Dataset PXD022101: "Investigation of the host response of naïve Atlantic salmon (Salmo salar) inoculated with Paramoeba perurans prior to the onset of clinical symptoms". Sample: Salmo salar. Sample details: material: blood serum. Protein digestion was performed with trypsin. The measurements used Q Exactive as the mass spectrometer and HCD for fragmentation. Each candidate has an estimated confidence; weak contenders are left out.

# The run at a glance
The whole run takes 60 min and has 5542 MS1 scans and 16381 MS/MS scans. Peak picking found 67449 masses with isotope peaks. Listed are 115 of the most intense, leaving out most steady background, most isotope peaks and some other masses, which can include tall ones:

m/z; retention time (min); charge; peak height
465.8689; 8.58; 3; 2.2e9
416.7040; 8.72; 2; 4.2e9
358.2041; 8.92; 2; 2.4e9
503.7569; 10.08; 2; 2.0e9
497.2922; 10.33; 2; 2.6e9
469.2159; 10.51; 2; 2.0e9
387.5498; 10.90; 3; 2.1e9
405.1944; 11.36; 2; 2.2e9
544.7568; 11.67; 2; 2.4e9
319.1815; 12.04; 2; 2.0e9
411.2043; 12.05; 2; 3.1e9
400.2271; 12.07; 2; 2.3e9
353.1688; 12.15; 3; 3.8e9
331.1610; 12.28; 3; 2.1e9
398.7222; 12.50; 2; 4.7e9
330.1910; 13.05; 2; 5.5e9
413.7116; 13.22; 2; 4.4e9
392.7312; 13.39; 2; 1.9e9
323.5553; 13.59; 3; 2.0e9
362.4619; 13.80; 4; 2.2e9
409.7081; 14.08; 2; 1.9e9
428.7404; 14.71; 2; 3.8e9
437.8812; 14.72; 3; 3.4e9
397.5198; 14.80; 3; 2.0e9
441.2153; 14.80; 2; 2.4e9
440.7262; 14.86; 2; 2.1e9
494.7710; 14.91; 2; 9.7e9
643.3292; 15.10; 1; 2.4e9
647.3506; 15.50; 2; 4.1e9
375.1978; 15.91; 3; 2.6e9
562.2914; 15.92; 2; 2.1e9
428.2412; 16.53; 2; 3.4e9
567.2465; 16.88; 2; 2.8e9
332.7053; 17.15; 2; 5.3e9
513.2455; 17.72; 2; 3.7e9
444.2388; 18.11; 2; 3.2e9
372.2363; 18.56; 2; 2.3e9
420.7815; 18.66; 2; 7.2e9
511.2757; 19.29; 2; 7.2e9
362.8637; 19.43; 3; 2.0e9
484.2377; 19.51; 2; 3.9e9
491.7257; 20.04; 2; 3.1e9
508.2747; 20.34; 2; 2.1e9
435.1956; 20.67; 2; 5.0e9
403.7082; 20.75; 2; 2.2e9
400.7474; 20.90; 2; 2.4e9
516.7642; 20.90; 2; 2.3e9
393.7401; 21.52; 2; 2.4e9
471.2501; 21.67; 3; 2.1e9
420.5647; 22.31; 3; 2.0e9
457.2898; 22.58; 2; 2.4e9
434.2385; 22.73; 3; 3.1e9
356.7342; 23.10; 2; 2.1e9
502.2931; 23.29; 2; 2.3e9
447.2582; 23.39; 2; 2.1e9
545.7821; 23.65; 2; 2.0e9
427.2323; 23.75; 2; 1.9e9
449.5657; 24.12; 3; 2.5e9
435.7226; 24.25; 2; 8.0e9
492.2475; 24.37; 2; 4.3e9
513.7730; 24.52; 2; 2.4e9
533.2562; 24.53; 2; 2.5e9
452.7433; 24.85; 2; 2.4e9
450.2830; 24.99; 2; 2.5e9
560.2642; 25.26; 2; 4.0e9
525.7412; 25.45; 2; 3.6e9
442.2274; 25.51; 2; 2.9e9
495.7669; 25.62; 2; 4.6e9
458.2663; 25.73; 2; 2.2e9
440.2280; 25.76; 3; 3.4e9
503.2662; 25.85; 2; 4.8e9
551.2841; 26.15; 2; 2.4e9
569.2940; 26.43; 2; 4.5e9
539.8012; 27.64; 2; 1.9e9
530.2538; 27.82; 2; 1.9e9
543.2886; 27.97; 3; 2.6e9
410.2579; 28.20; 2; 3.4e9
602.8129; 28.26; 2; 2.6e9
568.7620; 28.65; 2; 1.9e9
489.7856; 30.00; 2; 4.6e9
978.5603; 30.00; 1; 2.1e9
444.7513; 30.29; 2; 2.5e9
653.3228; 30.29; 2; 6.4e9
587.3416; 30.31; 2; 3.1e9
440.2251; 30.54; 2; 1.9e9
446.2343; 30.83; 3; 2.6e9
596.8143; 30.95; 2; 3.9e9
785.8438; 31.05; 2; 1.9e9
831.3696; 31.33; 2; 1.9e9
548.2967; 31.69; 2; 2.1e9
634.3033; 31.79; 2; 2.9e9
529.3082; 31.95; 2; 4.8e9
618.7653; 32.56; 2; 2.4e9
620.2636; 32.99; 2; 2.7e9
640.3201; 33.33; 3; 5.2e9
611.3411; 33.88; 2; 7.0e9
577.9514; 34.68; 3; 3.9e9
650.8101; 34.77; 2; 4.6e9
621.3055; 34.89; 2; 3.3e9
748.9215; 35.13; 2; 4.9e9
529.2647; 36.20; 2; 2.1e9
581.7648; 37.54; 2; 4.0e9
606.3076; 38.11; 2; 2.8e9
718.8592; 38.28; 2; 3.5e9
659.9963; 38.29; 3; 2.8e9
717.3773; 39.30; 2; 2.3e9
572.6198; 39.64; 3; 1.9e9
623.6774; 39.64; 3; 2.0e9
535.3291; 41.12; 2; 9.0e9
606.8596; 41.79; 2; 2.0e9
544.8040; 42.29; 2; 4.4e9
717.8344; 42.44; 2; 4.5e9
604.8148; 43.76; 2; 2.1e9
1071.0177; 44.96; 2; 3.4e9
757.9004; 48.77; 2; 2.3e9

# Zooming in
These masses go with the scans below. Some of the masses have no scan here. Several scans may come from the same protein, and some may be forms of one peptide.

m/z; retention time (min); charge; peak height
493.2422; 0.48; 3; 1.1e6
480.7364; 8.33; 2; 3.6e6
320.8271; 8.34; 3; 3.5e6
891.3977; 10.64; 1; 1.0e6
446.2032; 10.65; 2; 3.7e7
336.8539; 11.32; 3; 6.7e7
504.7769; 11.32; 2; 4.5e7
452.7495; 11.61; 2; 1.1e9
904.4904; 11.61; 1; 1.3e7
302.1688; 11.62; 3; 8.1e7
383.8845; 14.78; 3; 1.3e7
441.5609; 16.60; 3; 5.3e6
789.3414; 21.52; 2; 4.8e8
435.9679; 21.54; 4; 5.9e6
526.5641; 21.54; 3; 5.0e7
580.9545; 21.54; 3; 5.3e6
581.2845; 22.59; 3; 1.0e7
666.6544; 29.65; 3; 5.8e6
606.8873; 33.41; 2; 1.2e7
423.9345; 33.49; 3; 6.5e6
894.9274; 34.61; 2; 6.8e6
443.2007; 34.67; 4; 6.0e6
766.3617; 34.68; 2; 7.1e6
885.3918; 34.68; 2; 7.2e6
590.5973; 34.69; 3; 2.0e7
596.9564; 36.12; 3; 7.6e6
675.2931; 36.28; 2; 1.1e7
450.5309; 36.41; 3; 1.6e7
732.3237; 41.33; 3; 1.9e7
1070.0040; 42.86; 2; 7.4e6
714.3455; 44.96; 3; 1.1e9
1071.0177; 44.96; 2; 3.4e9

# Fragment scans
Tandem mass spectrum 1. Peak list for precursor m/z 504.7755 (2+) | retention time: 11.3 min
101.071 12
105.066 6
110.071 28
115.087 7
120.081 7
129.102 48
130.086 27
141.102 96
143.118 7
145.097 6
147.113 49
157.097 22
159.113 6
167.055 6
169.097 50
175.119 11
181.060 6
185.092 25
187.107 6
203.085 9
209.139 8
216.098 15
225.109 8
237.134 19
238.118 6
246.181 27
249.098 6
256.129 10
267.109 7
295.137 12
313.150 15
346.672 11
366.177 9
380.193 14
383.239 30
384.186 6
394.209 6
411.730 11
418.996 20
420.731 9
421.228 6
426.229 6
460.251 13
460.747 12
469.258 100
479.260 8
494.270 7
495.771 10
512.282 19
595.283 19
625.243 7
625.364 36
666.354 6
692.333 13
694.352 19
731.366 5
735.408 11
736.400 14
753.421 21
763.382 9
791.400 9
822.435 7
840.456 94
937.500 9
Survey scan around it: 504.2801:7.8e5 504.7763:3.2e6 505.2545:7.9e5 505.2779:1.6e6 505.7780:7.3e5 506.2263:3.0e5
Top hit: APSQLEHVK (high, 99%)
Source protein: Apolipoprotein A-I isoform X1 (LOC100136573, A0A1S3NQ06)
Fragment matches:
m/z 101.071: immonium Q
m/z 110.071: immonium H
m/z 129.102: y1-H2O
m/z 130.086: y1-NH3
m/z 141.102: a2
m/z 147.113: y1
m/z 157.097: internal PS-CO
m/z 169.097: b2
m/z 185.092: internal PS
m/z 209.139: internal HV-CO
m/z 216.098: internal SQ
m/z 237.134: internal HV
m/z 238.118: b3-H2O
m/z 246.181: y2
m/z 249.098: internal EH-H2O
m/z 256.129: b3
m/z 267.109: internal EH
m/z 295.137: internal PSQ-H2O
m/z 313.150: internal PSQ
m/z 366.177: b4-H2O
m/z 380.193: internal LEH
m/z 383.239: y3
m/z 384.186: b4
m/z 411.730: y7-H2O++
m/z 420.731: y7++
m/z 460.251: y8-H2O++
m/z 460.747: y8-NH3++
m/z 469.258: y8++
m/z 479.260: b5-H2O
m/z 494.270: y4-H2O
m/z 495.771: precursor-H2O++
m/z 512.282: y4
m/z 625.364: y5
m/z 692.333: internal PSQLEH
m/z 735.408: y6-H2O
m/z 736.400: y6-NH3
m/z 753.421: y6
m/z 840.456: y7
m/z 937.500: y8

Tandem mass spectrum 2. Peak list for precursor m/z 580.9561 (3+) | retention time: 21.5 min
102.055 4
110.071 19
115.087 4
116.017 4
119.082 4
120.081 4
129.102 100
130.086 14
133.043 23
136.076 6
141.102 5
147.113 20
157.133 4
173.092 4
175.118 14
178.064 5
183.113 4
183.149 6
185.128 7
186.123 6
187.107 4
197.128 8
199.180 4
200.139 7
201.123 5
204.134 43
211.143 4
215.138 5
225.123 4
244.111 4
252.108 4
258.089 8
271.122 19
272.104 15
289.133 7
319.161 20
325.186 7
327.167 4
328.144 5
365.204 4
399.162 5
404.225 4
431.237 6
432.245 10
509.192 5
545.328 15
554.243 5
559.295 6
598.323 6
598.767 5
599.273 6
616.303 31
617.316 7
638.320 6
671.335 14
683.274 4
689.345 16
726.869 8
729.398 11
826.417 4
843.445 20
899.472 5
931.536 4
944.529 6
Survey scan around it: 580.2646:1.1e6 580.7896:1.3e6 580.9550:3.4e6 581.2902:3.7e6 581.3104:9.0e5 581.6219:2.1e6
Top hit: C[Carbamidomethyl]KPC[Carbamidomethyl]HNGGTLALLDGK (high, 99%)
Source protein: Complement component C9 (c9, A0A1S3LT49)
Fragment matches:
m/z 110.071: immonium H
m/z 129.102: y1-H2O
m/z 130.086: y1-NH3
m/z 133.043: a1
m/z 147.113: y1
m/z 186.123: y2-H2O
m/z 187.107: y2-NH3
m/z 204.134: y2
m/z 271.122: b2-H2O
m/z 272.104: b2-NH3
m/z 289.133: b2
m/z 319.161: y3
m/z 399.162: b6++
m/z 432.245: y4
m/z 509.192: internal PC[Carbamidomethyl]HN
m/z 545.328: y5
m/z 554.243: b10-H2O++
m/z 598.323: y12++
m/z 598.767: b11++
m/z 599.273: b11++ isotope
m/z 683.274: b5
m/z 726.869: y14++
Likely interfering peptide: KEISGSSPINLGQQQR (3+), giving y1 175.118, y3 431.237, y4 559.295, b7 689.345, y6 729.398, y7 843.445

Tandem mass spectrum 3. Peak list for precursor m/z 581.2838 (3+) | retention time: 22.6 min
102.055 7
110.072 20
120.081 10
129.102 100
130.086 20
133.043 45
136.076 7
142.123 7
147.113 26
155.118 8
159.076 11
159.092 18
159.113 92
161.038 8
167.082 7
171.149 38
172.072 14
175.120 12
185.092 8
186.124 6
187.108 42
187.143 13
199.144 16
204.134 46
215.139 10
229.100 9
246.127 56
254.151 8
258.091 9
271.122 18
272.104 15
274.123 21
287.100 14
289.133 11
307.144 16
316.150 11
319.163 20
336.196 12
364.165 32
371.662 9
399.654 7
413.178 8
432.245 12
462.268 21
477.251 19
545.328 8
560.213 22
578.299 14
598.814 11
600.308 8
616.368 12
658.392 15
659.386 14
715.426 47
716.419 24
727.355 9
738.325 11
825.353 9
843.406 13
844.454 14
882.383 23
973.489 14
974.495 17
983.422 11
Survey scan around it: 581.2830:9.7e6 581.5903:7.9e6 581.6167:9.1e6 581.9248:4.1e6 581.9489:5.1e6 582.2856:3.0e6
Relative to scan 2, this peptide measures about 0.98 Da heavier. Shared peaks include scan 2's b2, y1, y2, y3, y4 and y5. Shifted by that mass, divided by the ion's charge: that scan's b6++ to 399.654, y12++ to 598.814, y14++ to 727.355.
Top hit: C[Carbamidomethyl]KPC[Carbamidomethyl]HN[Deamidated]GGTLALLDGK (fairly high, 95%)
Source protein: Complement component C9 (c9, A0A1S3LT49)
Fragment matches:
m/z 110.072: immonium H
m/z 129.102: y1-H2O
m/z 130.086: y1-NH3
m/z 133.043: a1
m/z 147.113: y1
m/z 186.124: y2-H2O
m/z 187.108: y2-NH3
m/z 204.134: y2
m/z 271.122: b2-H2O
m/z 272.104: b2-NH3
m/z 289.133: b2
m/z 319.163: y3
m/z 399.654: b6++
m/z 432.245: y4
m/z 545.328: y5
m/z 598.814: y12++
m/z 616.368: y6
m/z 727.355: y14++

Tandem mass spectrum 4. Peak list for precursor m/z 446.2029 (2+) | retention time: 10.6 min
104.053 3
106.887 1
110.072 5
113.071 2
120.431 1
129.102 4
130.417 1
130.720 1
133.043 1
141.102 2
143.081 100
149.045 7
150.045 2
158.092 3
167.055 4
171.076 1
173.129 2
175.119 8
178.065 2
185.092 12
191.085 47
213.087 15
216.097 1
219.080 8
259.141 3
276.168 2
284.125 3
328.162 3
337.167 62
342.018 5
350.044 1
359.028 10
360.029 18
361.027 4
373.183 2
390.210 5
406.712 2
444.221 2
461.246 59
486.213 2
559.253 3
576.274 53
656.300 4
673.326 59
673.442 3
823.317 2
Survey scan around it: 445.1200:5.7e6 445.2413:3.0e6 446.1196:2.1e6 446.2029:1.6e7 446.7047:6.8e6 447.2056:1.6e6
Top hit: SMPDANTR (high, 99%)
Source protein: Complement component C9 (c9, A0A1S3LT49)
Fragment matches:
m/z 104.053: immonium M
m/z 158.092: y1-NH3
m/z 175.119: y1
m/z 185.092: internal PD-CO
m/z 191.085: a2
m/z 213.087: internal PD
m/z 216.097: internal NT
m/z 219.080: b2
m/z 259.141: y2-NH3
m/z 276.168: y2
m/z 284.125: internal PDA
m/z 328.162: y6-H2O++
m/z 337.167: y6++
m/z 373.183: y3-NH3
m/z 390.210: y3
m/z 444.221: y4-NH3
m/z 461.246: y4
m/z 559.253: y5-NH3
m/z 576.274: y5
m/z 656.300: y6-NH3
m/z 673.326: y6

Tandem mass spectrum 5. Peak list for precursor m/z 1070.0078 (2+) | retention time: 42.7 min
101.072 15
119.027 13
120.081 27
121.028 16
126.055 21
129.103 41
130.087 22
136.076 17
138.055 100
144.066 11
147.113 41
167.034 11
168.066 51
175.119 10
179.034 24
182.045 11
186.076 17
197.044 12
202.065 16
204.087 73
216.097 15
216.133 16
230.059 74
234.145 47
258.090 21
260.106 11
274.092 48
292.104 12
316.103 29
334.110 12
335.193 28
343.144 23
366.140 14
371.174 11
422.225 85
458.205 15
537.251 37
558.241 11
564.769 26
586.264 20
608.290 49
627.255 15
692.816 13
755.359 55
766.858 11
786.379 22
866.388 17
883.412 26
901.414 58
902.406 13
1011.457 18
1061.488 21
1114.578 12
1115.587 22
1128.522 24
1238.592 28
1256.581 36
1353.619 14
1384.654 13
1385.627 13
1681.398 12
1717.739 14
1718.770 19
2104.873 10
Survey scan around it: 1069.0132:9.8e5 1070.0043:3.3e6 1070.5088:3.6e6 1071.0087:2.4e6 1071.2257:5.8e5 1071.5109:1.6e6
Top hit: M[Oxidation]QLS[Dehydrated]QSLDNLQQFADSTSK (very low, 30%); else M[Oxidation]QLSQS[Dehydrated]LDNLQQFADSTSK (very low, 20%); else another sequence or form (low, 50%)
Source protein: Apolipoprotein A-I isoform X1 (LOC100136573, A0A1S3NQ06), if the peptide is right
Fragment matches under the best match:
m/z 101.072: immonium Q
m/z 120.081: immonium F
m/z 129.103: y1-H2O
m/z 130.087: y1-NH3
m/z 147.113: y1
m/z 216.097: internal QS
m/z 216.133: y2-H2O
m/z 234.145: y2
m/z 258.090: b2-H2O
m/z 335.193: y3
m/z 371.174: b3-H2O
m/z 422.225: y4
m/z 458.205: b4
m/z 537.251: y5
m/z 586.264: b5
m/z 608.290: y6
m/z 755.359: y7
m/z 786.379: b7
m/z 866.388: y8-NH3
m/z 883.412: y8
m/z 901.414: b8
m/z 1011.457: y9
m/z 1061.488: precursor-NH3++
m/z 1128.522: b10
m/z 1238.592: y11
m/z 1256.581: b11
m/z 1353.619: y12
m/z 1384.654: b12

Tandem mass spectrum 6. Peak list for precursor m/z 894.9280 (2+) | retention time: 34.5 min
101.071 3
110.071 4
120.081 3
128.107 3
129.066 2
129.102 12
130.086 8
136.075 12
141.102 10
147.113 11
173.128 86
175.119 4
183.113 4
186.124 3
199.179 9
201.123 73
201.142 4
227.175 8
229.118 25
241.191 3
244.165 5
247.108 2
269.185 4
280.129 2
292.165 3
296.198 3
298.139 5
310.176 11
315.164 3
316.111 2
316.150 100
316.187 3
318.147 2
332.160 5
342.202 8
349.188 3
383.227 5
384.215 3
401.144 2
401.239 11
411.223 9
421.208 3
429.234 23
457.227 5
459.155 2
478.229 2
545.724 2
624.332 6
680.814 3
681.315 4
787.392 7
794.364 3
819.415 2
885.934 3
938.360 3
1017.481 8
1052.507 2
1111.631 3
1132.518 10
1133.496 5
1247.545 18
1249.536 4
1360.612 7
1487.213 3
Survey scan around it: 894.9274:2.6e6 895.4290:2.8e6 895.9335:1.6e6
Top hit: SIDLLDDTEYK[Carbamidomethyl]EYK (medium, 70%); else SIDLLDDTEYKE[Carbamidomethyl]YK (very low, 5%); else another sequence or form (very low, 25%)
Source protein: Apolipoprotein A-I isoform X1 (LOC100136573, A0A1S3NQ06), if the peptide is right
Fragment matches under the best match:
m/z 129.102: y1-H2O
m/z 130.086: y1-NH3
m/z 136.075: immonium Y
m/z 147.113: y1
m/z 173.128: a2
m/z 183.113: b2-H2O
m/z 199.179: internal LL-CO
m/z 201.123: b2
m/z 227.175: internal LL
m/z 229.118: internal ID
m/z 292.165: y2-H2O
m/z 298.139: b3-H2O
m/z 310.176: y2
m/z 315.164: internal K[Carbamidomethyl]E
m/z 316.150: b3
m/z 342.202: internal IDL
m/z 349.188: internal YK[Carbamidomethyl]
m/z 401.239: a4
m/z 411.223: b4-H2O
m/z 421.208: y3-H2O
m/z 429.234: b4
m/z 457.227: internal DLLD
m/z 478.229: internal EYK[Carbamidomethyl]
m/z 624.332: y4
m/z 680.814: y10++
m/z 681.315: y10++ isotope
m/z 787.392: y5
m/z 885.934: precursor-H2O++
m/z 1017.481: y7
m/z 1132.518: y8
m/z 1247.545: y9
m/z 1360.612: y10

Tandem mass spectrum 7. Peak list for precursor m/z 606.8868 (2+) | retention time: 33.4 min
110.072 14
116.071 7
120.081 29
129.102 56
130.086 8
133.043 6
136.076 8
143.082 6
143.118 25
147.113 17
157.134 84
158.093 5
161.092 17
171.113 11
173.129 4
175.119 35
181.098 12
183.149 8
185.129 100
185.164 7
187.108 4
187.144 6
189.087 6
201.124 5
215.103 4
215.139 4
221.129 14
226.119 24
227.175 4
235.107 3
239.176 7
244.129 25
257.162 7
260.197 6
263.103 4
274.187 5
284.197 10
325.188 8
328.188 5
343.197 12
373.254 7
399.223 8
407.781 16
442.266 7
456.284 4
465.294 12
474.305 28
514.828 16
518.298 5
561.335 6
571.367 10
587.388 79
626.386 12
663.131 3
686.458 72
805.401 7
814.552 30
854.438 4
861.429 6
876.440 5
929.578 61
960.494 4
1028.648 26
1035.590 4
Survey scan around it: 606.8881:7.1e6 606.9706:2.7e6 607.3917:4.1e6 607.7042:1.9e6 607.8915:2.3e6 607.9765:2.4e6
Top hit: ALVDKVITVVR (high, 99%)
Source protein: Complement component C9 (c9, A0A1S3LT49)
Fragment matches:
m/z 157.134: a2
m/z 158.093: y1-NH3
m/z 173.129: internal TV-CO
m/z 175.119: y1
m/z 185.129: b2
m/z 187.108: internal VD-CO
m/z 187.144: internal IT-CO
m/z 201.124: internal TV
m/z 215.103: internal VD
m/z 215.139: internal IT
m/z 244.129: internal DK
m/z 257.162: y2-NH3
m/z 274.187: y2
m/z 284.197: b3
m/z 328.188: internal LVD
m/z 343.197: internal VDK
m/z 373.254: y3
m/z 399.223: b4
m/z 407.781: y7++
m/z 442.266: internal VDKV
m/z 456.284: internal LVDK
m/z 465.294: y8++
m/z 474.305: y4
m/z 514.828: y9++
m/z 571.367: y10++
m/z 587.388: y5
m/z 626.386: b6
m/z 686.458: y6
m/z 814.552: y7
m/z 929.578: y8
m/z 1028.648: y9

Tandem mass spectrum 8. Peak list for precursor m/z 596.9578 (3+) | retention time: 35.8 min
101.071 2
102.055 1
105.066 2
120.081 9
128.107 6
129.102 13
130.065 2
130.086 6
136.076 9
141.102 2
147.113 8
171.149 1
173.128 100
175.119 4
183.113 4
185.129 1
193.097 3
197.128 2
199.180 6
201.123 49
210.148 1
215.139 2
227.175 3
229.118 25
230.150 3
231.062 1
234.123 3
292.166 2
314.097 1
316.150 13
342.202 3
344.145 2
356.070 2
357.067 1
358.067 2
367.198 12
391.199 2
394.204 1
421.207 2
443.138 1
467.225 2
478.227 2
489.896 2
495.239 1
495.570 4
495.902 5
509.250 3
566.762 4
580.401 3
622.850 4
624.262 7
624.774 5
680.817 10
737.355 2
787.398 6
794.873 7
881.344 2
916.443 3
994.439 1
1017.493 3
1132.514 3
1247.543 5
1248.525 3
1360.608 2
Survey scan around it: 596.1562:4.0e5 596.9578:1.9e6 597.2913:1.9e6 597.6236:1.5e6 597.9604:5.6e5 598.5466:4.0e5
Top hit: SIDLLDDTEYK[Carbamidomethyl]EYK (medium, 65%); else another sequence or form (very low, 35%)
Source protein: Apolipoprotein A-I isoform X1 (LOC100136573, A0A1S3NQ06), if the peptide is right
Fragment matches:
m/z 102.055: immonium E
m/z 129.102: y1-H2O
m/z 130.086: y1-NH3
m/z 136.076: immonium Y
m/z 147.113: y1
m/z 173.128: a2
m/z 183.113: b2-H2O
m/z 199.180: internal LL-CO
m/z 201.123: b2
m/z 227.175: internal LL
m/z 229.118: internal ID
m/z 231.062: internal DD
m/z 292.166: y2-H2O
m/z 316.150: b3
m/z 342.202: internal IDL
m/z 344.145: internal LDD
m/z 394.204: y5++
m/z 421.207: y3-H2O
m/z 478.227: internal EYK[Carbamidomethyl]
m/z 509.250: y7++
m/z 566.762: y8++
m/z 680.817: y10++
m/z 737.355: y11++
m/z 787.398: y5
m/z 794.873: y12++
m/z 916.443: y6
m/z 1017.493: y7
m/z 1132.514: y8
m/z 1247.543: y9

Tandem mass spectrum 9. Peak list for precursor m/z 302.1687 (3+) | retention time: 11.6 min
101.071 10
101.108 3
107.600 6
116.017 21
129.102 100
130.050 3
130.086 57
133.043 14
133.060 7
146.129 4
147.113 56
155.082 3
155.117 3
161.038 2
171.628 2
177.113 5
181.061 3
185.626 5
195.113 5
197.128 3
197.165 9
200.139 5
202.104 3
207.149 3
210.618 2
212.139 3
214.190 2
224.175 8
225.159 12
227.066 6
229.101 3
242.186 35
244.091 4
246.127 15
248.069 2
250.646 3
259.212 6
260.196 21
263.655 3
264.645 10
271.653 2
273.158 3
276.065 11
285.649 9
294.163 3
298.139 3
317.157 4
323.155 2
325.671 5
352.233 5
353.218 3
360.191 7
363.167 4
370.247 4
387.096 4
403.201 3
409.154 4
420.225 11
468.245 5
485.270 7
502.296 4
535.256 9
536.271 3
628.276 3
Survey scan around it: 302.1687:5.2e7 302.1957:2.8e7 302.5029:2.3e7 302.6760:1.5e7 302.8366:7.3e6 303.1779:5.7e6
Top hit: KLQDC[Carbamidomethyl]IK (high, 99%)
Source protein: Complement component C9 (c9, A0A1S3LT49)
Fragment matches:
m/z 101.071: immonium Q
m/z 101.108: a1
m/z 129.102: y1-H2O
m/z 130.086: y1-NH3
m/z 133.043: immonium C(cam)
m/z 147.113: y1
m/z 177.113: b3-NH3++
m/z 185.626: b3++
m/z 202.104: y3-NH3++
m/z 210.618: y3++
m/z 214.190: a2
m/z 224.175: b2-H2O
m/z 225.159: b2-NH3
m/z 242.186: b2
m/z 244.091: internal QD
m/z 248.069: internal DC[Carbamidomethyl]-CO
m/z 260.196: y2
m/z 276.065: internal DC[Carbamidomethyl]
m/z 323.155: b5++
m/z 352.233: b3-H2O
m/z 353.218: b3-NH3
m/z 370.247: b3
m/z 403.201: y3-NH3
m/z 420.225: y3
m/z 468.245: b4-NH3
m/z 485.270: b4
m/z 535.256: y4
m/z 628.276: b5-NH3

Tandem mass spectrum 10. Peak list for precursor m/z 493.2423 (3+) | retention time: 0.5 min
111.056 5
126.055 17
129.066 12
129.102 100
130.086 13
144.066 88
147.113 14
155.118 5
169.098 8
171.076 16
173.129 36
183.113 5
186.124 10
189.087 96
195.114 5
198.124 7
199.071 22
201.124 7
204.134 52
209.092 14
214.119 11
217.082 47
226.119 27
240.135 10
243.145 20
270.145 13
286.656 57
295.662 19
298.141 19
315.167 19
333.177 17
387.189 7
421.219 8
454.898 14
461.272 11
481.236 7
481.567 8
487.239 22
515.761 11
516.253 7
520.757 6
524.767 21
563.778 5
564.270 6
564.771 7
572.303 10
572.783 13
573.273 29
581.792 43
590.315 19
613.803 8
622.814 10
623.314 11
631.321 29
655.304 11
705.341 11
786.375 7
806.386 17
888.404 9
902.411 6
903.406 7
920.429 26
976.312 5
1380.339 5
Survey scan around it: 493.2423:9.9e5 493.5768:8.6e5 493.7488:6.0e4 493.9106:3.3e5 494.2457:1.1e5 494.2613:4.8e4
Top hit: DTVNKNTDEKEGK (high, 99%)
Source protein: Complement component C9 (c9, A0A1S3LT49)
Fragment matches:
m/z 129.102: y1-H2O
m/z 130.086: y1-NH3
m/z 147.113: y1
m/z 173.129: internal TV-CO
m/z 183.113: internal TV-H2O
m/z 186.124: y2-H2O
m/z 189.087: a2
m/z 199.071: b2-H2O
m/z 201.124: internal TV
m/z 204.134: y2
m/z 214.119: internal VN
m/z 217.082: b2
m/z 243.145: internal NK
m/z 286.656: y5-H2O++
m/z 295.662: y5++
m/z 298.141: b3-H2O
m/z 315.167: y3-H2O
m/z 333.177: y3
m/z 387.189: b7++
m/z 421.219: y11+++
m/z 454.898: y12+++
m/z 461.272: y4
m/z 487.239: precursor-H2O+++
m/z 515.761: y9-H2O++
m/z 516.253: y9-NH3++
m/z 524.767: y9++
m/z 564.270: b10-H2O++
m/z 564.771: b10-H2O++ isotope
m/z 572.303: y5-H2O
m/z 572.783: y10-H2O++
m/z 573.273: b10++
m/z 581.792: y10++
m/z 590.315: y5
m/z 622.814: y11-NH3++
m/z 623.314: y11-NH3++ isotope
m/z 631.321: y11++
m/z 655.304: b6-NH3
m/z 705.341: y6
m/z 806.386: y7
m/z 888.404: b8
m/z 902.411: y8-H2O
m/z 903.406: y8-NH3
m/z 920.429: y8

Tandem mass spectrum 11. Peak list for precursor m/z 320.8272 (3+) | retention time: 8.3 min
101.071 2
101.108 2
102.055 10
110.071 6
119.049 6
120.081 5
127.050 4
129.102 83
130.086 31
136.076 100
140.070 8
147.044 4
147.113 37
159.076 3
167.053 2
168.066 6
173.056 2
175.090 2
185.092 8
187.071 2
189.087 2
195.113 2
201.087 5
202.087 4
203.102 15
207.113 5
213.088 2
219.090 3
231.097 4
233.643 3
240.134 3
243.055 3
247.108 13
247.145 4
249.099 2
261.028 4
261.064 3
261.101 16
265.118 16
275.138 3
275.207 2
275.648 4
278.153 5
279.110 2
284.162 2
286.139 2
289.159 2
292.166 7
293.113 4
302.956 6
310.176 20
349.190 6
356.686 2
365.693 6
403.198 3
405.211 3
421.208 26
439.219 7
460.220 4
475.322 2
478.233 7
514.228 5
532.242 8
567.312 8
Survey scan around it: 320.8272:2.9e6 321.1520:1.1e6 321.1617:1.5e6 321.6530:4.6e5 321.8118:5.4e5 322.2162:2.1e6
Top hit: TEYKEYK (high, 99%)
Source protein: Apolipoprotein A-I isoform X1 (LOC100136573, A0A1S3NQ06)
Fragment matches:
m/z 101.108: immonium K
m/z 102.055: immonium E
m/z 129.102: y1-H2O
m/z 130.086: y1-NH3
m/z 136.076: immonium Y
m/z 147.113: y1
m/z 203.102: a2
m/z 213.088: b2-H2O
m/z 231.097: b2
m/z 265.118: internal EY-CO
m/z 275.648: y4-NH3++
m/z 284.162: y4++
m/z 292.166: y2-H2O
m/z 293.113: internal EY
m/z 310.176: y2
m/z 356.686: y5-H2O++
m/z 365.693: y5++
m/z 421.208: y3-H2O
m/z 439.219: y3
m/z 567.312: y4

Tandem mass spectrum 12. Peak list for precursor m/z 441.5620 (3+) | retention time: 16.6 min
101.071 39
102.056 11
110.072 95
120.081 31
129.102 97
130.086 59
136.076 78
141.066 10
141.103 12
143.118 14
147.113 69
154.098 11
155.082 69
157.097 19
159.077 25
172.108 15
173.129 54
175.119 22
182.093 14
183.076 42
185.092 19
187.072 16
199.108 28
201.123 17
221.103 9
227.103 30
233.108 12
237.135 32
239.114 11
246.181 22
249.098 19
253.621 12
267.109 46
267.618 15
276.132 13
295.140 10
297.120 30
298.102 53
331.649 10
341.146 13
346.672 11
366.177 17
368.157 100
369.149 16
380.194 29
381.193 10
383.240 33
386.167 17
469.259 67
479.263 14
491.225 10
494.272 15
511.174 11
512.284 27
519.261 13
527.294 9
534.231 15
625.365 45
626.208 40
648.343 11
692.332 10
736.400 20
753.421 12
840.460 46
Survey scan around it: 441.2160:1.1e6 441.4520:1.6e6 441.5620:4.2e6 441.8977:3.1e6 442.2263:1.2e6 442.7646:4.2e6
Compared with scan 1, this peptide measures about 314.13 Da heavier. The peaks in common include scan 1's y1, y2, y3, y4, y5, y6, y7 and y8++.
Top hit: QADAPSQLEHVK (high, 99%)
Source protein: Apolipoprotein A-I isoform X1 (LOC100136573, A0A1S3NQ06)
Fragment matches:
m/z 101.071: a1
m/z 102.056: immonium E
m/z 110.072: immonium H
m/z 129.102: y1-H2O
m/z 130.086: y1-NH3
m/z 147.113: y1
m/z 157.097: internal PS-CO
m/z 159.077: internal AD-CO
m/z 172.108: a2
m/z 182.093: b2-H2O
m/z 183.076: b2-NH3
m/z 185.092: internal PS
m/z 187.072: internal AD
m/z 237.135: internal HV
m/z 239.114: internal EH-CO
m/z 246.181: y2
m/z 249.098: internal EH-H2O
m/z 267.109: internal EH
m/z 297.120: b3-H2O
m/z 298.102: b3-NH3
m/z 366.177: internal EHV
m/z 368.157: b4-H2O
m/z 380.194: internal LEH
m/z 383.240: y3
m/z 386.167: b4
m/z 469.259: y8++
m/z 479.263: internal LEHV
m/z 494.272: y4-H2O
m/z 512.284: y4
m/z 625.365: y5
m/z 692.332: internal PSQLEH
m/z 736.400: y6-NH3
m/z 753.421: y6
m/z 840.460: y7

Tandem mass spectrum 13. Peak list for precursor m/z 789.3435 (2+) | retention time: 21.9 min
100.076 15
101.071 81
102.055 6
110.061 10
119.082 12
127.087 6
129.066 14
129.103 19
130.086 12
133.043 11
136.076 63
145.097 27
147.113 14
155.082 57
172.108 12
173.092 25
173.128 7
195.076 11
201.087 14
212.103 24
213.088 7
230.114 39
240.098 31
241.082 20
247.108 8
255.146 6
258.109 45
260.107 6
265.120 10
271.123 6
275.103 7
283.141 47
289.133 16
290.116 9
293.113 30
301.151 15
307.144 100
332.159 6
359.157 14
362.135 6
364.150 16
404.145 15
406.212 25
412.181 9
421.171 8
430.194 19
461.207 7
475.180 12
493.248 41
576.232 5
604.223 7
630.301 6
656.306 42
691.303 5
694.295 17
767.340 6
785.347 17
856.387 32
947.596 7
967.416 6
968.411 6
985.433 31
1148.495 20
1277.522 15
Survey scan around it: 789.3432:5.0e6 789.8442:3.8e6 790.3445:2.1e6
Top hit: ATQEYEAEYSVC[Carbamidomethyl]K (high, 99%)
Source protein: Complement component C9 (c9, A0A1S3LT49)
Fragment matches:
m/z 101.071: immonium Q
m/z 102.055: immonium E
m/z 129.103: y1-H2O
m/z 130.086: y1-NH3
m/z 133.043: immonium C(cam)
m/z 136.076: immonium Y
m/z 145.097: a2
m/z 147.113: y1
m/z 155.082: b2-H2O
m/z 173.092: b2
m/z 201.087: internal EA
m/z 212.103: internal TQ-H2O
m/z 230.114: internal TQ
m/z 240.098: internal QE-H2O
m/z 258.109: internal QE
m/z 260.107: internal VC[Carbamidomethyl]
m/z 265.120: internal EY-CO
m/z 275.103: internal EY-H2O
m/z 283.141: b3-H2O
m/z 289.133: y2-H2O
m/z 290.116: y2-NH3
m/z 293.113: internal EY
m/z 301.151: b3
m/z 307.144: y2
m/z 359.157: internal TQE
m/z 364.150: internal YEA
m/z 406.212: y3
m/z 412.181: b4-H2O
m/z 421.171: internal QEY
m/z 430.194: b4
m/z 493.248: y4
m/z 576.232: b5-NH3
m/z 656.306: y5
m/z 694.295: y11-H2O++
m/z 767.340: y6-H2O
m/z 785.347: y6
m/z 856.387: y7
m/z 967.416: y8-H2O
m/z 968.411: y8-NH3
m/z 985.433: y8
m/z 1148.495: y9

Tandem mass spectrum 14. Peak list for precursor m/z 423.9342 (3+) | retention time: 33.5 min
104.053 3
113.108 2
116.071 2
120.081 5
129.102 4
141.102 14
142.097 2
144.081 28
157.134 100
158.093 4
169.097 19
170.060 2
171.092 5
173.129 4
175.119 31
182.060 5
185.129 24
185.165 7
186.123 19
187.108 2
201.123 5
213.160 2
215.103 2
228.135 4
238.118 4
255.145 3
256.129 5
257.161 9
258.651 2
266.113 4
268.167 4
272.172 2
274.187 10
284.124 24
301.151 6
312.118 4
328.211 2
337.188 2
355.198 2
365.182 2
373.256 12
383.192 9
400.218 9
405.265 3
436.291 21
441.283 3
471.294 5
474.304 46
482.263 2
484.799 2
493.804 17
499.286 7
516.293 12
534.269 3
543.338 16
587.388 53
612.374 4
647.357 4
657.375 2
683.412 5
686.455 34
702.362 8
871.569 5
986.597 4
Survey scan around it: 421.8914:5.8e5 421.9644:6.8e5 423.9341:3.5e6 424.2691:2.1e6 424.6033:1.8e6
Against scan 7, the neutral mass is about 57.02 Da heavier. Recurring here: that scan's b2, y1, y2, y3, y4, y5 and y6. Shifted by that mass, divided by the ion's charge: that scan's b6 to 683.412, y7 to 871.569, y7++ to 436.291, y8 to 986.597, y8++ to 493.804.
Top hit: ALVDK[Carbamidomethyl]VITVVR (fairly high, 90%)
Source protein: Complement component C9 (c9, A0A1S3LT49)
Fragment matches:
m/z 157.134: a2
m/z 158.093: y1-NH3
m/z 173.129: internal TV-CO
m/z 175.119: y1
m/z 185.129: b2
m/z 185.165: internal LV-CO
m/z 187.108: internal VD-CO
m/z 201.123: internal TV
m/z 213.160: internal LV
m/z 215.103: internal VD
m/z 257.161: y2-NH3
m/z 274.187: y2
m/z 301.151: internal DK[Carbamidomethyl]
m/z 373.256: y3
m/z 400.218: internal VDK[Carbamidomethyl]
m/z 436.291: y7++
m/z 474.304: y4
m/z 484.799: y8-H2O++
m/z 493.804: y8++
m/z 499.286: internal VDK[Carbamidomethyl]V
m/z 543.338: y9++
m/z 587.388: y5
m/z 683.412: b6
m/z 686.455: y6
m/z 871.569: y7
m/z 986.597: y8

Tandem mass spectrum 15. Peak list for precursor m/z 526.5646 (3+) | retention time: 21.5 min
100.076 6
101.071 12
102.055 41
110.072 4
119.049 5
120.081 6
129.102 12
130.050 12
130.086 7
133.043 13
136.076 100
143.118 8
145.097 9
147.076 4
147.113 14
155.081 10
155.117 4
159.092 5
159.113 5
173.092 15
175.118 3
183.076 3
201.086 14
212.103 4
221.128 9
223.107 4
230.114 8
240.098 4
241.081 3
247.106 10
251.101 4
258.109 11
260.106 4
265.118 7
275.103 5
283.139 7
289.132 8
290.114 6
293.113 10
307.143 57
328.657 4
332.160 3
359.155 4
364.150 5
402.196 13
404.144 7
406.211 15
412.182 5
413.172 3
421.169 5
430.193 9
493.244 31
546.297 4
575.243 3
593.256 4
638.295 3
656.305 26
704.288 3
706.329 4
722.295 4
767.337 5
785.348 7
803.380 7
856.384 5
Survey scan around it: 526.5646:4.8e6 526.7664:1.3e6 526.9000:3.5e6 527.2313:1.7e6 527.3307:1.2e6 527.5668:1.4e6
Same neutral mass as scan 13, at another charge and at about the same time. Shared peaks include that scan's b4, y1, y2, y3, y4, y5, y6 and y7.
Top hit: ATQEYEAEYSVC[Carbamidomethyl]K (high, 99%)
Source protein: Complement component C9 (c9, A0A1S3LT49)
Fragment matches:
m/z 101.071: immonium Q
m/z 102.055: immonium E
m/z 129.102: y1-H2O
m/z 130.086: y1-NH3
m/z 133.043: immonium C(cam)
m/z 136.076: immonium Y
m/z 145.097: a2
m/z 147.113: y1
m/z 155.081: b2-H2O
m/z 173.092: b2
m/z 183.076: internal EA-H2O
m/z 201.086: internal EA
m/z 212.103: internal TQ-H2O
m/z 223.107: internal YS-CO
m/z 230.114: internal TQ
m/z 240.098: internal QE-H2O
m/z 251.101: internal YS
m/z 258.109: internal QE
m/z 260.106: internal VC[Carbamidomethyl]
m/z 265.118: internal EY-CO
m/z 275.103: internal EY-H2O
m/z 283.139: b3-H2O
m/z 289.132: y2-H2O
m/z 290.114: y2-NH3
m/z 293.113: internal EY
m/z 307.143: y2
m/z 328.657: y5++
m/z 359.155: internal TQE
m/z 364.150: internal YEA
m/z 402.196: a4
m/z 406.211: y3
m/z 412.182: b4-H2O
m/z 421.169: internal QEY
m/z 430.193: b4
m/z 493.244: y4
m/z 575.243: b5-H2O
m/z 593.256: b5
m/z 638.295: y5-H2O
m/z 656.305: y5
m/z 704.288: b6-H2O
m/z 722.295: b6
m/z 767.337: y6-H2O
m/z 785.348: y6
m/z 856.384: y7

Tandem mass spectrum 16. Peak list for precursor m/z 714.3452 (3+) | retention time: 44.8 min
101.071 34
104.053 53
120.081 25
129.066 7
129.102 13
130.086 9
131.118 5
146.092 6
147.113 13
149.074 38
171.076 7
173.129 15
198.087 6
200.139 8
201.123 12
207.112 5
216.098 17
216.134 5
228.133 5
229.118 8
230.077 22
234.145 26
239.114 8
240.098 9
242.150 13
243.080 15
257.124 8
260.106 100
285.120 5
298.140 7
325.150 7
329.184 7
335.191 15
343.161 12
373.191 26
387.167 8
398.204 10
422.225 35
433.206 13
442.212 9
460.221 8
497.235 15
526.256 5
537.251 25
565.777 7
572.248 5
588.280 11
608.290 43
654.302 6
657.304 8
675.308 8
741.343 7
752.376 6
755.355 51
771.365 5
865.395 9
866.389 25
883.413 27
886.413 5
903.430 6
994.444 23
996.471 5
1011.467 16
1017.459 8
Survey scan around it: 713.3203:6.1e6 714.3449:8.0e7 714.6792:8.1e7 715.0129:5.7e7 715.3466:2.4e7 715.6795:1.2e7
Top hit: MQLSQSLDNLQQFADSTSK (high, 99%)
Source protein: Apolipoprotein A-I isoform X1 (LOC100136573, A0A1S3NQ06)
Fragment matches:
m/z 101.071: immonium Q
m/z 104.053: immonium M
m/z 120.081: immonium F
m/z 129.102: y1-H2O
m/z 130.086: y1-NH3
m/z 147.113: y1
m/z 173.129: internal LS-CO
m/z 198.087: internal SQ-H2O
m/z 200.139: internal NL-CO
m/z 201.123: internal LS
m/z 216.098: internal SQ
m/z 216.134: y2-H2O
m/z 228.133: internal NL
m/z 229.118: internal LD
m/z 230.077: internal DN
m/z 234.145: y2
m/z 242.150: internal QL
m/z 243.080: b2-NH3
m/z 257.124: internal QQ
m/z 260.106: b2
m/z 329.184: internal QLS
m/z 335.191: y3
m/z 343.161: internal LDN
m/z 373.191: b3
m/z 422.225: y4
m/z 433.206: y8-H2O++
m/z 442.212: y8++
m/z 460.221: b4
m/z 497.235: y9-H2O++
m/z 537.251: y5
m/z 588.280: b5
m/z 608.290: y6
m/z 657.304: b6-H2O
m/z 675.308: b6
m/z 755.355: y7
m/z 771.365: b7-NH3
m/z 865.395: y8-H2O
m/z 866.389: y8-NH3
m/z 883.413: y8
m/z 903.430: b8
m/z 994.444: y9-NH3
m/z 996.471: y18-H2O++
m/z 1011.467: y9
m/z 1017.459: b9

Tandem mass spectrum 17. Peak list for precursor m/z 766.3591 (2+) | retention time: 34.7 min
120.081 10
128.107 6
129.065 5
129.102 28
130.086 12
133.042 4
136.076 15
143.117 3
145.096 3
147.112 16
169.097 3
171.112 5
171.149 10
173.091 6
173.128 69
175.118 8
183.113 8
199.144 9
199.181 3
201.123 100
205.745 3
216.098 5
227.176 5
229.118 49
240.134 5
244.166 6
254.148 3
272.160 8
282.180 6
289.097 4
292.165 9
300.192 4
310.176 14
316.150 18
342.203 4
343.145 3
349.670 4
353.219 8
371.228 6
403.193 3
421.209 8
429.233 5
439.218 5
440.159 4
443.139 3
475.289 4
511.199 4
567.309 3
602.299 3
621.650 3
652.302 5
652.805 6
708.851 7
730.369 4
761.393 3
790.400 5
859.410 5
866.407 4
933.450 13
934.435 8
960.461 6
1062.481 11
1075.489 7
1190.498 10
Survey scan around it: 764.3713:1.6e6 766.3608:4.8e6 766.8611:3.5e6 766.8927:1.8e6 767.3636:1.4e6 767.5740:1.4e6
Relative to scan 11, this peptide measures about 571.24 Da heavier. Recurring here: scan 11's y1, y2, y3 and y4.
Top hit: DLLDDTEYKEYK (high, 99%)
Source protein: Apolipoprotein A-I isoform X1 (LOC100136573, A0A1S3NQ06)
Fragment matches:
m/z 129.102: y1-H2O
m/z 130.086: y1-NH3
m/z 136.076: immonium Y
m/z 147.112: y1
m/z 199.181: internal LL-CO
m/z 201.123: a2
m/z 227.176: internal LL
m/z 229.118: b2
m/z 292.165: y2-H2O
m/z 310.176: y2
m/z 342.203: b3
m/z 421.209: y3-H2O
m/z 439.218: y3
m/z 567.309: y4
m/z 652.302: y10++
m/z 652.805: y10++ isotope
m/z 708.851: y11++
m/z 730.369: y5
m/z 859.410: y6
m/z 960.461: y7
m/z 1075.489: y8
m/z 1190.498: y9

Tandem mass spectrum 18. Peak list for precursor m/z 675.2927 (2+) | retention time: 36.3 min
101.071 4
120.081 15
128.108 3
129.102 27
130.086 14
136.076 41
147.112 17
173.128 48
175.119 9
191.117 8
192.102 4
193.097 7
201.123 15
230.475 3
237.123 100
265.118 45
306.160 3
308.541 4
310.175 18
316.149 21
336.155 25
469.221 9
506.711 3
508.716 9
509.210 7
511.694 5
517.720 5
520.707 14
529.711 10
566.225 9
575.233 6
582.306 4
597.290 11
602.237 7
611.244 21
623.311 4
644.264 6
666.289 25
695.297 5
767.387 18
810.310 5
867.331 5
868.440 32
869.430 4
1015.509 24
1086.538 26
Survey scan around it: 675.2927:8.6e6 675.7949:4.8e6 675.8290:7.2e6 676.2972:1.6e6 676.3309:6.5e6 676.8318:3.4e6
Top hit: SIDLLDDTEYK with a calcium ion in place of two protons (+37.947 Da) (unlocalised) (fairly high, 90%)
Source protein: Apolipoprotein A-I isoform X1 (LOC100136573, A0A1S3NQ06)
Fragment matches:
m/z 129.102: y1-H2O
m/z 130.086: y1-NH3
m/z 136.076: immonium Y
m/z 147.112: y1
m/z 173.128: a2
m/z 201.123: b2
m/z 310.175: y2
m/z 316.149: b3
m/z 508.716: y8-H2O++
m/z 509.210: y8-NH3++
m/z 517.720: y8++
m/z 566.225: y9-H2O++
m/z 575.233: y9++
m/z 666.289: precursor-H2O++
m/z 695.297: b6
m/z 810.310: b7

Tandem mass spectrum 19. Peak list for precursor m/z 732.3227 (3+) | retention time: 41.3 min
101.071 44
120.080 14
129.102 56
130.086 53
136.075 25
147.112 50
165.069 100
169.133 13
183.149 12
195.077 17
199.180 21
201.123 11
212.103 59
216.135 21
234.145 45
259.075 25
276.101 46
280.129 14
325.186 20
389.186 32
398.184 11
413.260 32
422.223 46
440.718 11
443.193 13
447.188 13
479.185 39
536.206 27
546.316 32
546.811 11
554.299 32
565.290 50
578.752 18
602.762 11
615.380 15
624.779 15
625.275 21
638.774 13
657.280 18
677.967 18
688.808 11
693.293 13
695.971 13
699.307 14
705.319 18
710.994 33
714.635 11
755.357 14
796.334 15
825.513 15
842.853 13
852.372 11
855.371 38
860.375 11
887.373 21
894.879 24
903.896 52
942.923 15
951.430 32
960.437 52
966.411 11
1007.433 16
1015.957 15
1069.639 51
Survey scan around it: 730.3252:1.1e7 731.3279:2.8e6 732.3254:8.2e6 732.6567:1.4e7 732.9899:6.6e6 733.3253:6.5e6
Top hit: M[Oxidation]QLSQSLDNLQQFADSTSK with a calcium ion in place of two protons (+37.947 Da) (unlocalised) (low, 40%); else another sequence or form (low, 60%)
Source protein: Apolipoprotein A-I isoform X1 (LOC100136573, A0A1S3NQ06), if the peptide is right
Fragment matches:
m/z 101.071: immonium Q
m/z 120.080: immonium F
m/z 129.102: y1-H2O
m/z 130.086: y1-NH3
m/z 147.112: y1
m/z 212.103: b2-CH4SO
m/z 216.135: y2-H2O
m/z 234.145: y2
m/z 259.075: b2-NH3
m/z 276.101: b2
m/z 325.186: b3-CH4SO
m/z 389.186: b3
m/z 422.223: y4
m/z 710.994: precursor-CH4SO+++
m/z 755.357: y7
m/z 860.375: y15++
m/z 894.879: y16-H2O++
m/z 903.896: y16++
m/z 951.430: y17-H2O++
m/z 960.437: y17++
m/z 1015.957: y18-NH3++

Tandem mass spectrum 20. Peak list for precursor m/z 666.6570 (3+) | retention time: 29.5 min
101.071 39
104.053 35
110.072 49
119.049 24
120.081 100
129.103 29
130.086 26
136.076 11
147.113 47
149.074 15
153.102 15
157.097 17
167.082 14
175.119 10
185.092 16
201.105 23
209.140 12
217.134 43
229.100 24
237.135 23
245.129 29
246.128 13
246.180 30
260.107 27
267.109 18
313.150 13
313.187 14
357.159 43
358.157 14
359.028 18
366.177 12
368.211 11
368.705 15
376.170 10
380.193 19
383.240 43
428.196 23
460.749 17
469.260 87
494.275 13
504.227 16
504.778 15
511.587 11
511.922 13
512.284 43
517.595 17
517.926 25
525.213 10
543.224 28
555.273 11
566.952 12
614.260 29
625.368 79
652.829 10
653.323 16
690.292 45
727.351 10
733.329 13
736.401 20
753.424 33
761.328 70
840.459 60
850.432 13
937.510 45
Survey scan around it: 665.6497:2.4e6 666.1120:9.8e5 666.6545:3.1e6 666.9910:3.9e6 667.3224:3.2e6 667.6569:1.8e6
Compared with scan 12, the neutral mass is about 675.29 Da heavier. Recurring here: scan 12's y1, y2, y3, y4, y5, y6, y7 and y8++.
Top hit: TQAFPMQADAPSQLEHVK (fairly high, 90%)
Source protein: Apolipoprotein A-I isoform X1 (LOC100136573, A0A1S3NQ06)
Fragment matches:
m/z 101.071: immonium Q
m/z 104.053: immonium M
m/z 110.072: immonium H
m/z 120.081: immonium F
m/z 129.103: y1-H2O
m/z 130.086: y1-NH3
m/z 147.113: y1
m/z 157.097: internal PS-CO
m/z 167.082: internal PS-H2O
m/z 185.092: internal PS
m/z 201.105: internal PM-CO
m/z 209.140: internal HV-CO
m/z 217.134: internal FP-CO
m/z 229.100: internal PM
m/z 237.135: internal HV
m/z 245.129: internal FP
m/z 246.180: y2
m/z 260.107: internal MQ
m/z 267.109: internal EH
m/z 313.150: internal PSQ
m/z 313.187: y5++
m/z 357.159: internal PMQ
m/z 366.177: internal EHV
m/z 368.211: y6-H2O++
m/z 368.705: y6-NH3++
m/z 376.170: internal FPM
m/z 380.193: internal LEH
m/z 383.240: y3
m/z 428.196: internal PMQA
m/z 460.749: y8-NH3++
m/z 469.260: y8++
m/z 494.275: y4-H2O
m/z 504.227: internal FPMQ
m/z 504.778: y9++
m/z 512.284: y4
m/z 543.224: internal PMQAD
m/z 555.273: internal PSQLE
m/z 614.260: internal PMQADA
m/z 625.368: y5
m/z 652.829: y12-H2O++
m/z 653.323: y12-NH3++
m/z 736.401: y6-NH3
m/z 753.424: y6
m/z 840.459: y7
m/z 937.510: y8

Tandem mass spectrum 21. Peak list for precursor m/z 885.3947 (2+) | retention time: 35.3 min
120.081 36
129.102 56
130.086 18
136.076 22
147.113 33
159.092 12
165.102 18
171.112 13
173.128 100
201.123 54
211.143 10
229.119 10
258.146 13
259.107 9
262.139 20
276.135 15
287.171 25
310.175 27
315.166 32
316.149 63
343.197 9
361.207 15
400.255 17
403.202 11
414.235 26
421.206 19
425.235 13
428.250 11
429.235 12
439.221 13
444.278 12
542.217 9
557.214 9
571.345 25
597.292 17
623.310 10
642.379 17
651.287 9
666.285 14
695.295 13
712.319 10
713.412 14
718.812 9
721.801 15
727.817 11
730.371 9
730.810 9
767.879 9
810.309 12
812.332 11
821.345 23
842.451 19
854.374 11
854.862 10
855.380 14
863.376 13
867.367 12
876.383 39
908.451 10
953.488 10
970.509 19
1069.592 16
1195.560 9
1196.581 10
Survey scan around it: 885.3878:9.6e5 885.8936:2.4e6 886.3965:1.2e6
Compared with scan 18, this peptide measures about 420.20 Da heavier. The peaks in common include that scan's b2, b3, b6, b7, y1 and y2. Shifted by that mass, divided by the ion's charge: that scan's y8++ to 727.817 (y11++ here).
Top hit: SIDLLDDTEYKEYK plus a calcium ion in place of two protons (+37.947 Da), site not determined (fairly high, 90%)
Source protein: Apolipoprotein A-I isoform X1 (LOC100136573, A0A1S3NQ06)
Fragment matches:
m/z 129.102: y1-H2O
m/z 130.086: y1-NH3
m/z 136.076: immonium Y
m/z 147.113: y1
m/z 173.128: a2
m/z 201.123: b2
m/z 229.119: internal ID
m/z 258.146: internal KE
m/z 310.175: y2
m/z 316.149: b3
m/z 421.206: y3-H2O
m/z 429.235: b4
m/z 439.221: y3
m/z 666.285: b11++
m/z 695.295: b6
m/z 718.812: y11-H2O++
m/z 721.801: b12-H2O++
m/z 727.817: y11++
m/z 730.371: y5
m/z 730.810: b12++
m/z 810.309: b7
m/z 812.332: b13++
m/z 876.383: precursor-H2O++

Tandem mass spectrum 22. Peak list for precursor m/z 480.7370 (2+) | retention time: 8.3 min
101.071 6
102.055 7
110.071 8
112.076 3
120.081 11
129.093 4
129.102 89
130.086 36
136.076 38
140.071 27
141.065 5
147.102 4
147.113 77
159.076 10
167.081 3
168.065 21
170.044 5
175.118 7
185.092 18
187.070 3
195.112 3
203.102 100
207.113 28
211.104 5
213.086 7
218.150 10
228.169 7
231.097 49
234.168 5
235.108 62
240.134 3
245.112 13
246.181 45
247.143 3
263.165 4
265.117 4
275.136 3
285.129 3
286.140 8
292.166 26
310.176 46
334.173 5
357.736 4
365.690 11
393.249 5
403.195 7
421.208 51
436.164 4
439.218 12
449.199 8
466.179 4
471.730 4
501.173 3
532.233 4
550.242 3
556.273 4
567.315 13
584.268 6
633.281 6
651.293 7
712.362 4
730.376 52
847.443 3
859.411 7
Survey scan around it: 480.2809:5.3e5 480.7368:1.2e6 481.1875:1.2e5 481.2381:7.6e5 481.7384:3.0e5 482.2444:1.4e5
Same neutral mass as scan 11, in a different charge state and at about the same time. Shared peaks include that scan's b2, y1, y2, y3, y4 and y5++.
Top hit: TEYKEYK (high, 99%)
Source protein: Apolipoprotein A-I isoform X1 (LOC100136573, A0A1S3NQ06)
Fragment matches:
m/z 102.055: immonium E
m/z 129.102: y1-H2O
m/z 130.086: y1-NH3
m/z 136.076: immonium Y
m/z 147.113: y1
m/z 203.102: a2
m/z 213.086: b2-H2O
m/z 231.097: b2
m/z 292.166: y2-H2O
m/z 310.176: y2
m/z 365.690: y5++
m/z 421.208: y3-H2O
m/z 439.218: y3
m/z 471.730: precursor-H2O++
m/z 567.315: y4
m/z 584.268: internal YKEY
m/z 633.281: b5-H2O
m/z 651.293: b5
m/z 712.362: y5-H2O
m/z 730.376: y5
m/z 859.411: y6

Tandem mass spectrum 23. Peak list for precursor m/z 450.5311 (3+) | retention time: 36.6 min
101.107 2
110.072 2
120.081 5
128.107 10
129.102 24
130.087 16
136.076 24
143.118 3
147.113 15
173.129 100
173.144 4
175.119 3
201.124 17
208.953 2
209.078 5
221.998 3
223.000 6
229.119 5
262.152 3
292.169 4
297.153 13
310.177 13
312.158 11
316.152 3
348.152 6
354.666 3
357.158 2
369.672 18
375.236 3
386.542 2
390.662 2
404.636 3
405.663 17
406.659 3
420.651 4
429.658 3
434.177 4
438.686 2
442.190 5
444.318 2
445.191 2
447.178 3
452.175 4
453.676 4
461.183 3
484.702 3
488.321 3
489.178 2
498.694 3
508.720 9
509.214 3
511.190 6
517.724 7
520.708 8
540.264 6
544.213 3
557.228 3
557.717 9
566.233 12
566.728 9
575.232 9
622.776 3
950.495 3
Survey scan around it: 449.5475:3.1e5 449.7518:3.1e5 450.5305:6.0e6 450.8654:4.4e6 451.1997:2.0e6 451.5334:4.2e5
Same neutral mass as scan 18, at another charge and at about the same time. Recurring here: scan 18's b2, b3, y1, y2, y8++ and y9++.
Top hit: SIDLLDDTEYK, carrying a calcium ion in place of two protons (+37.947 Da) at an undetermined site (fairly high, 90%)
Source protein: Apolipoprotein A-I isoform X1 (LOC100136573, A0A1S3NQ06)
Fragment matches:
m/z 101.107: immonium K
m/z 129.102: y1-H2O
m/z 130.087: y1-NH3
m/z 136.076: immonium Y
m/z 147.113: y1
m/z 173.129: a2
m/z 201.124: b2
m/z 229.119: internal ID
m/z 310.177: y2
m/z 316.152: b3
m/z 404.636: y6++
m/z 452.175: y7-H2O++
m/z 461.183: y7++
m/z 508.720: y8-H2O++
m/z 509.214: y8-NH3++
m/z 517.724: y8++
m/z 540.264: y4
m/z 566.233: y9-H2O++
m/z 566.728: y9-NH3++
m/z 575.232: y9++
m/z 622.776: y10-H2O++

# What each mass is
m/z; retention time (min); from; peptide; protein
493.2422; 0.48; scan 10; DTVNKNTDEKEGK; Complement component C9 (A0A1S3LT49)
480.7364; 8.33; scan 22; TEYKEYK; Apolipoprotein A-I isoform X1 (A0A1S3NQ06)
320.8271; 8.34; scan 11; TEYKEYK; Apolipoprotein A-I isoform X1 (A0A1S3NQ06)
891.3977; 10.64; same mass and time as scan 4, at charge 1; SMPDANTR; Complement component C9 (A0A1S3LT49)
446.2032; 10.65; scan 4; SMPDANTR; Complement component C9 (A0A1S3LT49)
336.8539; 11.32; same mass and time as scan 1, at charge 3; APSQLEHVK; Apolipoprotein A-I isoform X1 (A0A1S3NQ06)
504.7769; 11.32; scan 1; APSQLEHVK; Apolipoprotein A-I isoform X1 (A0A1S3NQ06)
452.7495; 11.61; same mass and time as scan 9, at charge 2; KLQDC[Carbamidomethyl]IK; Complement component C9 (A0A1S3LT49)
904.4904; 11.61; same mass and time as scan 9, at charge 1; KLQDC[Carbamidomethyl]IK; Complement component C9 (A0A1S3LT49)
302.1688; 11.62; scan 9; KLQDC[Carbamidomethyl]IK; Complement component C9 (A0A1S3LT49)
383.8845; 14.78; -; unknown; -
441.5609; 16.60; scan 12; QADAPSQLEHVK; Apolipoprotein A-I isoform X1 (A0A1S3NQ06)
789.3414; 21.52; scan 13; ATQEYEAEYSVC[Carbamidomethyl]K; Complement component C9 (A0A1S3LT49)
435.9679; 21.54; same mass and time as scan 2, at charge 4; C[Carbamidomethyl]KPC[Carbamidomethyl]HNGGTLALLDGK; Complement component C9 (A0A1S3LT49)
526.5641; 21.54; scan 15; ATQEYEAEYSVC[Carbamidomethyl]K; Complement component C9 (A0A1S3LT49)
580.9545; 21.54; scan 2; C[Carbamidomethyl]KPC[Carbamidomethyl]HNGGTLALLDGK; Complement component C9 (A0A1S3LT49)
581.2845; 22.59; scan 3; C[Carbamidomethyl]KPC[Carbamidomethyl]HN[Deamidated]GGTLALLDGK; Complement component C9 (A0A1S3LT49)
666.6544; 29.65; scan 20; TQAFPMQADAPSQLEHVK; Apolipoprotein A-I isoform X1 (A0A1S3NQ06)
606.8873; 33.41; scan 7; ALVDKVITVVR; Complement component C9 (A0A1S3LT49)
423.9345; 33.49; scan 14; ALVDK[Carbamidomethyl]VITVVR; Complement component C9 (A0A1S3LT49)
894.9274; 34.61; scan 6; SIDLLDDTEYK[Carbamidomethyl]EYK (uncertain); Apolipoprotein A-I isoform X1 (A0A1S3NQ06), if the peptide is right
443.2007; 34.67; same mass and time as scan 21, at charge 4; SIDLLDDTEYKEYK with a calcium ion in place of two protons (+37.947 Da) (unlocalised); Apolipoprotein A-I isoform X1 (A0A1S3NQ06)
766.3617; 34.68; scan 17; DLLDDTEYKEYK; Apolipoprotein A-I isoform X1 (A0A1S3NQ06)
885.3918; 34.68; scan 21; SIDLLDDTEYKEYK + a calcium ion in place of two protons (+37.947 Da) (site open); Apolipoprotein A-I isoform X1 (A0A1S3NQ06)
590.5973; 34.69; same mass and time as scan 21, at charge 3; SIDLLDDTEYKEYK and a calcium ion in place of two protons (+37.947 Da), position not fixed by the fragments; Apolipoprotein A-I isoform X1 (A0A1S3NQ06)
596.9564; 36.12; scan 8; SIDLLDDTEYK[Carbamidomethyl]EYK (uncertain); Apolipoprotein A-I isoform X1 (A0A1S3NQ06), if the peptide is right
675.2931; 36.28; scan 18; SIDLLDDTEYK plus a calcium ion in place of two protons (+37.947 Da), site not determined; Apolipoprotein A-I isoform X1 (A0A1S3NQ06)
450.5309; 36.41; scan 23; SIDLLDDTEYK with a calcium ion in place of two protons (+37.947 Da) (unlocalised); Apolipoprotein A-I isoform X1 (A0A1S3NQ06)
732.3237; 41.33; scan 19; M[Oxidation]QLSQSLDNLQQFADSTSK plus a calcium ion in place of two protons (+37.947 Da), site not determined (only a guess); Apolipoprotein A-I isoform X1 (A0A1S3NQ06), if the peptide is right
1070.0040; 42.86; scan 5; M[Oxidation]QLS[Dehydrated]QSLDNLQQFADSTSK (only a guess); Apolipoprotein A-I isoform X1 (A0A1S3NQ06), if the peptide is right
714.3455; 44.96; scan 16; MQLSQSLDNLQQFADSTSK; Apolipoprotein A-I isoform X1 (A0A1S3NQ06)
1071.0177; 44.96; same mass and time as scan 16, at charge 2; MQLSQSLDNLQQFADSTSK; Apolipoprotein A-I isoform X1 (A0A1S3NQ06)

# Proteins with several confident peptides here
- Scans 1, 11, 12, 16, 17, 18, 20, 21, 22 and 23: 8 peptides of Apolipoprotein A-I isoform X1 (LOC100136573, A0A1S3NQ06). These scans cover residues 16-33 and 50-82 of its 262 residues. Scans 5, 6, 8 and 19 may belong here too.
- Scans 2, 3, 4, 7, 9, 10, 13, 14 and 15: 6 peptides of Complement component C9 (c9, A0A1S3LT49). These scans cover residues 374-380, 406-429, 482-489 and 496-524 of its 602 residues.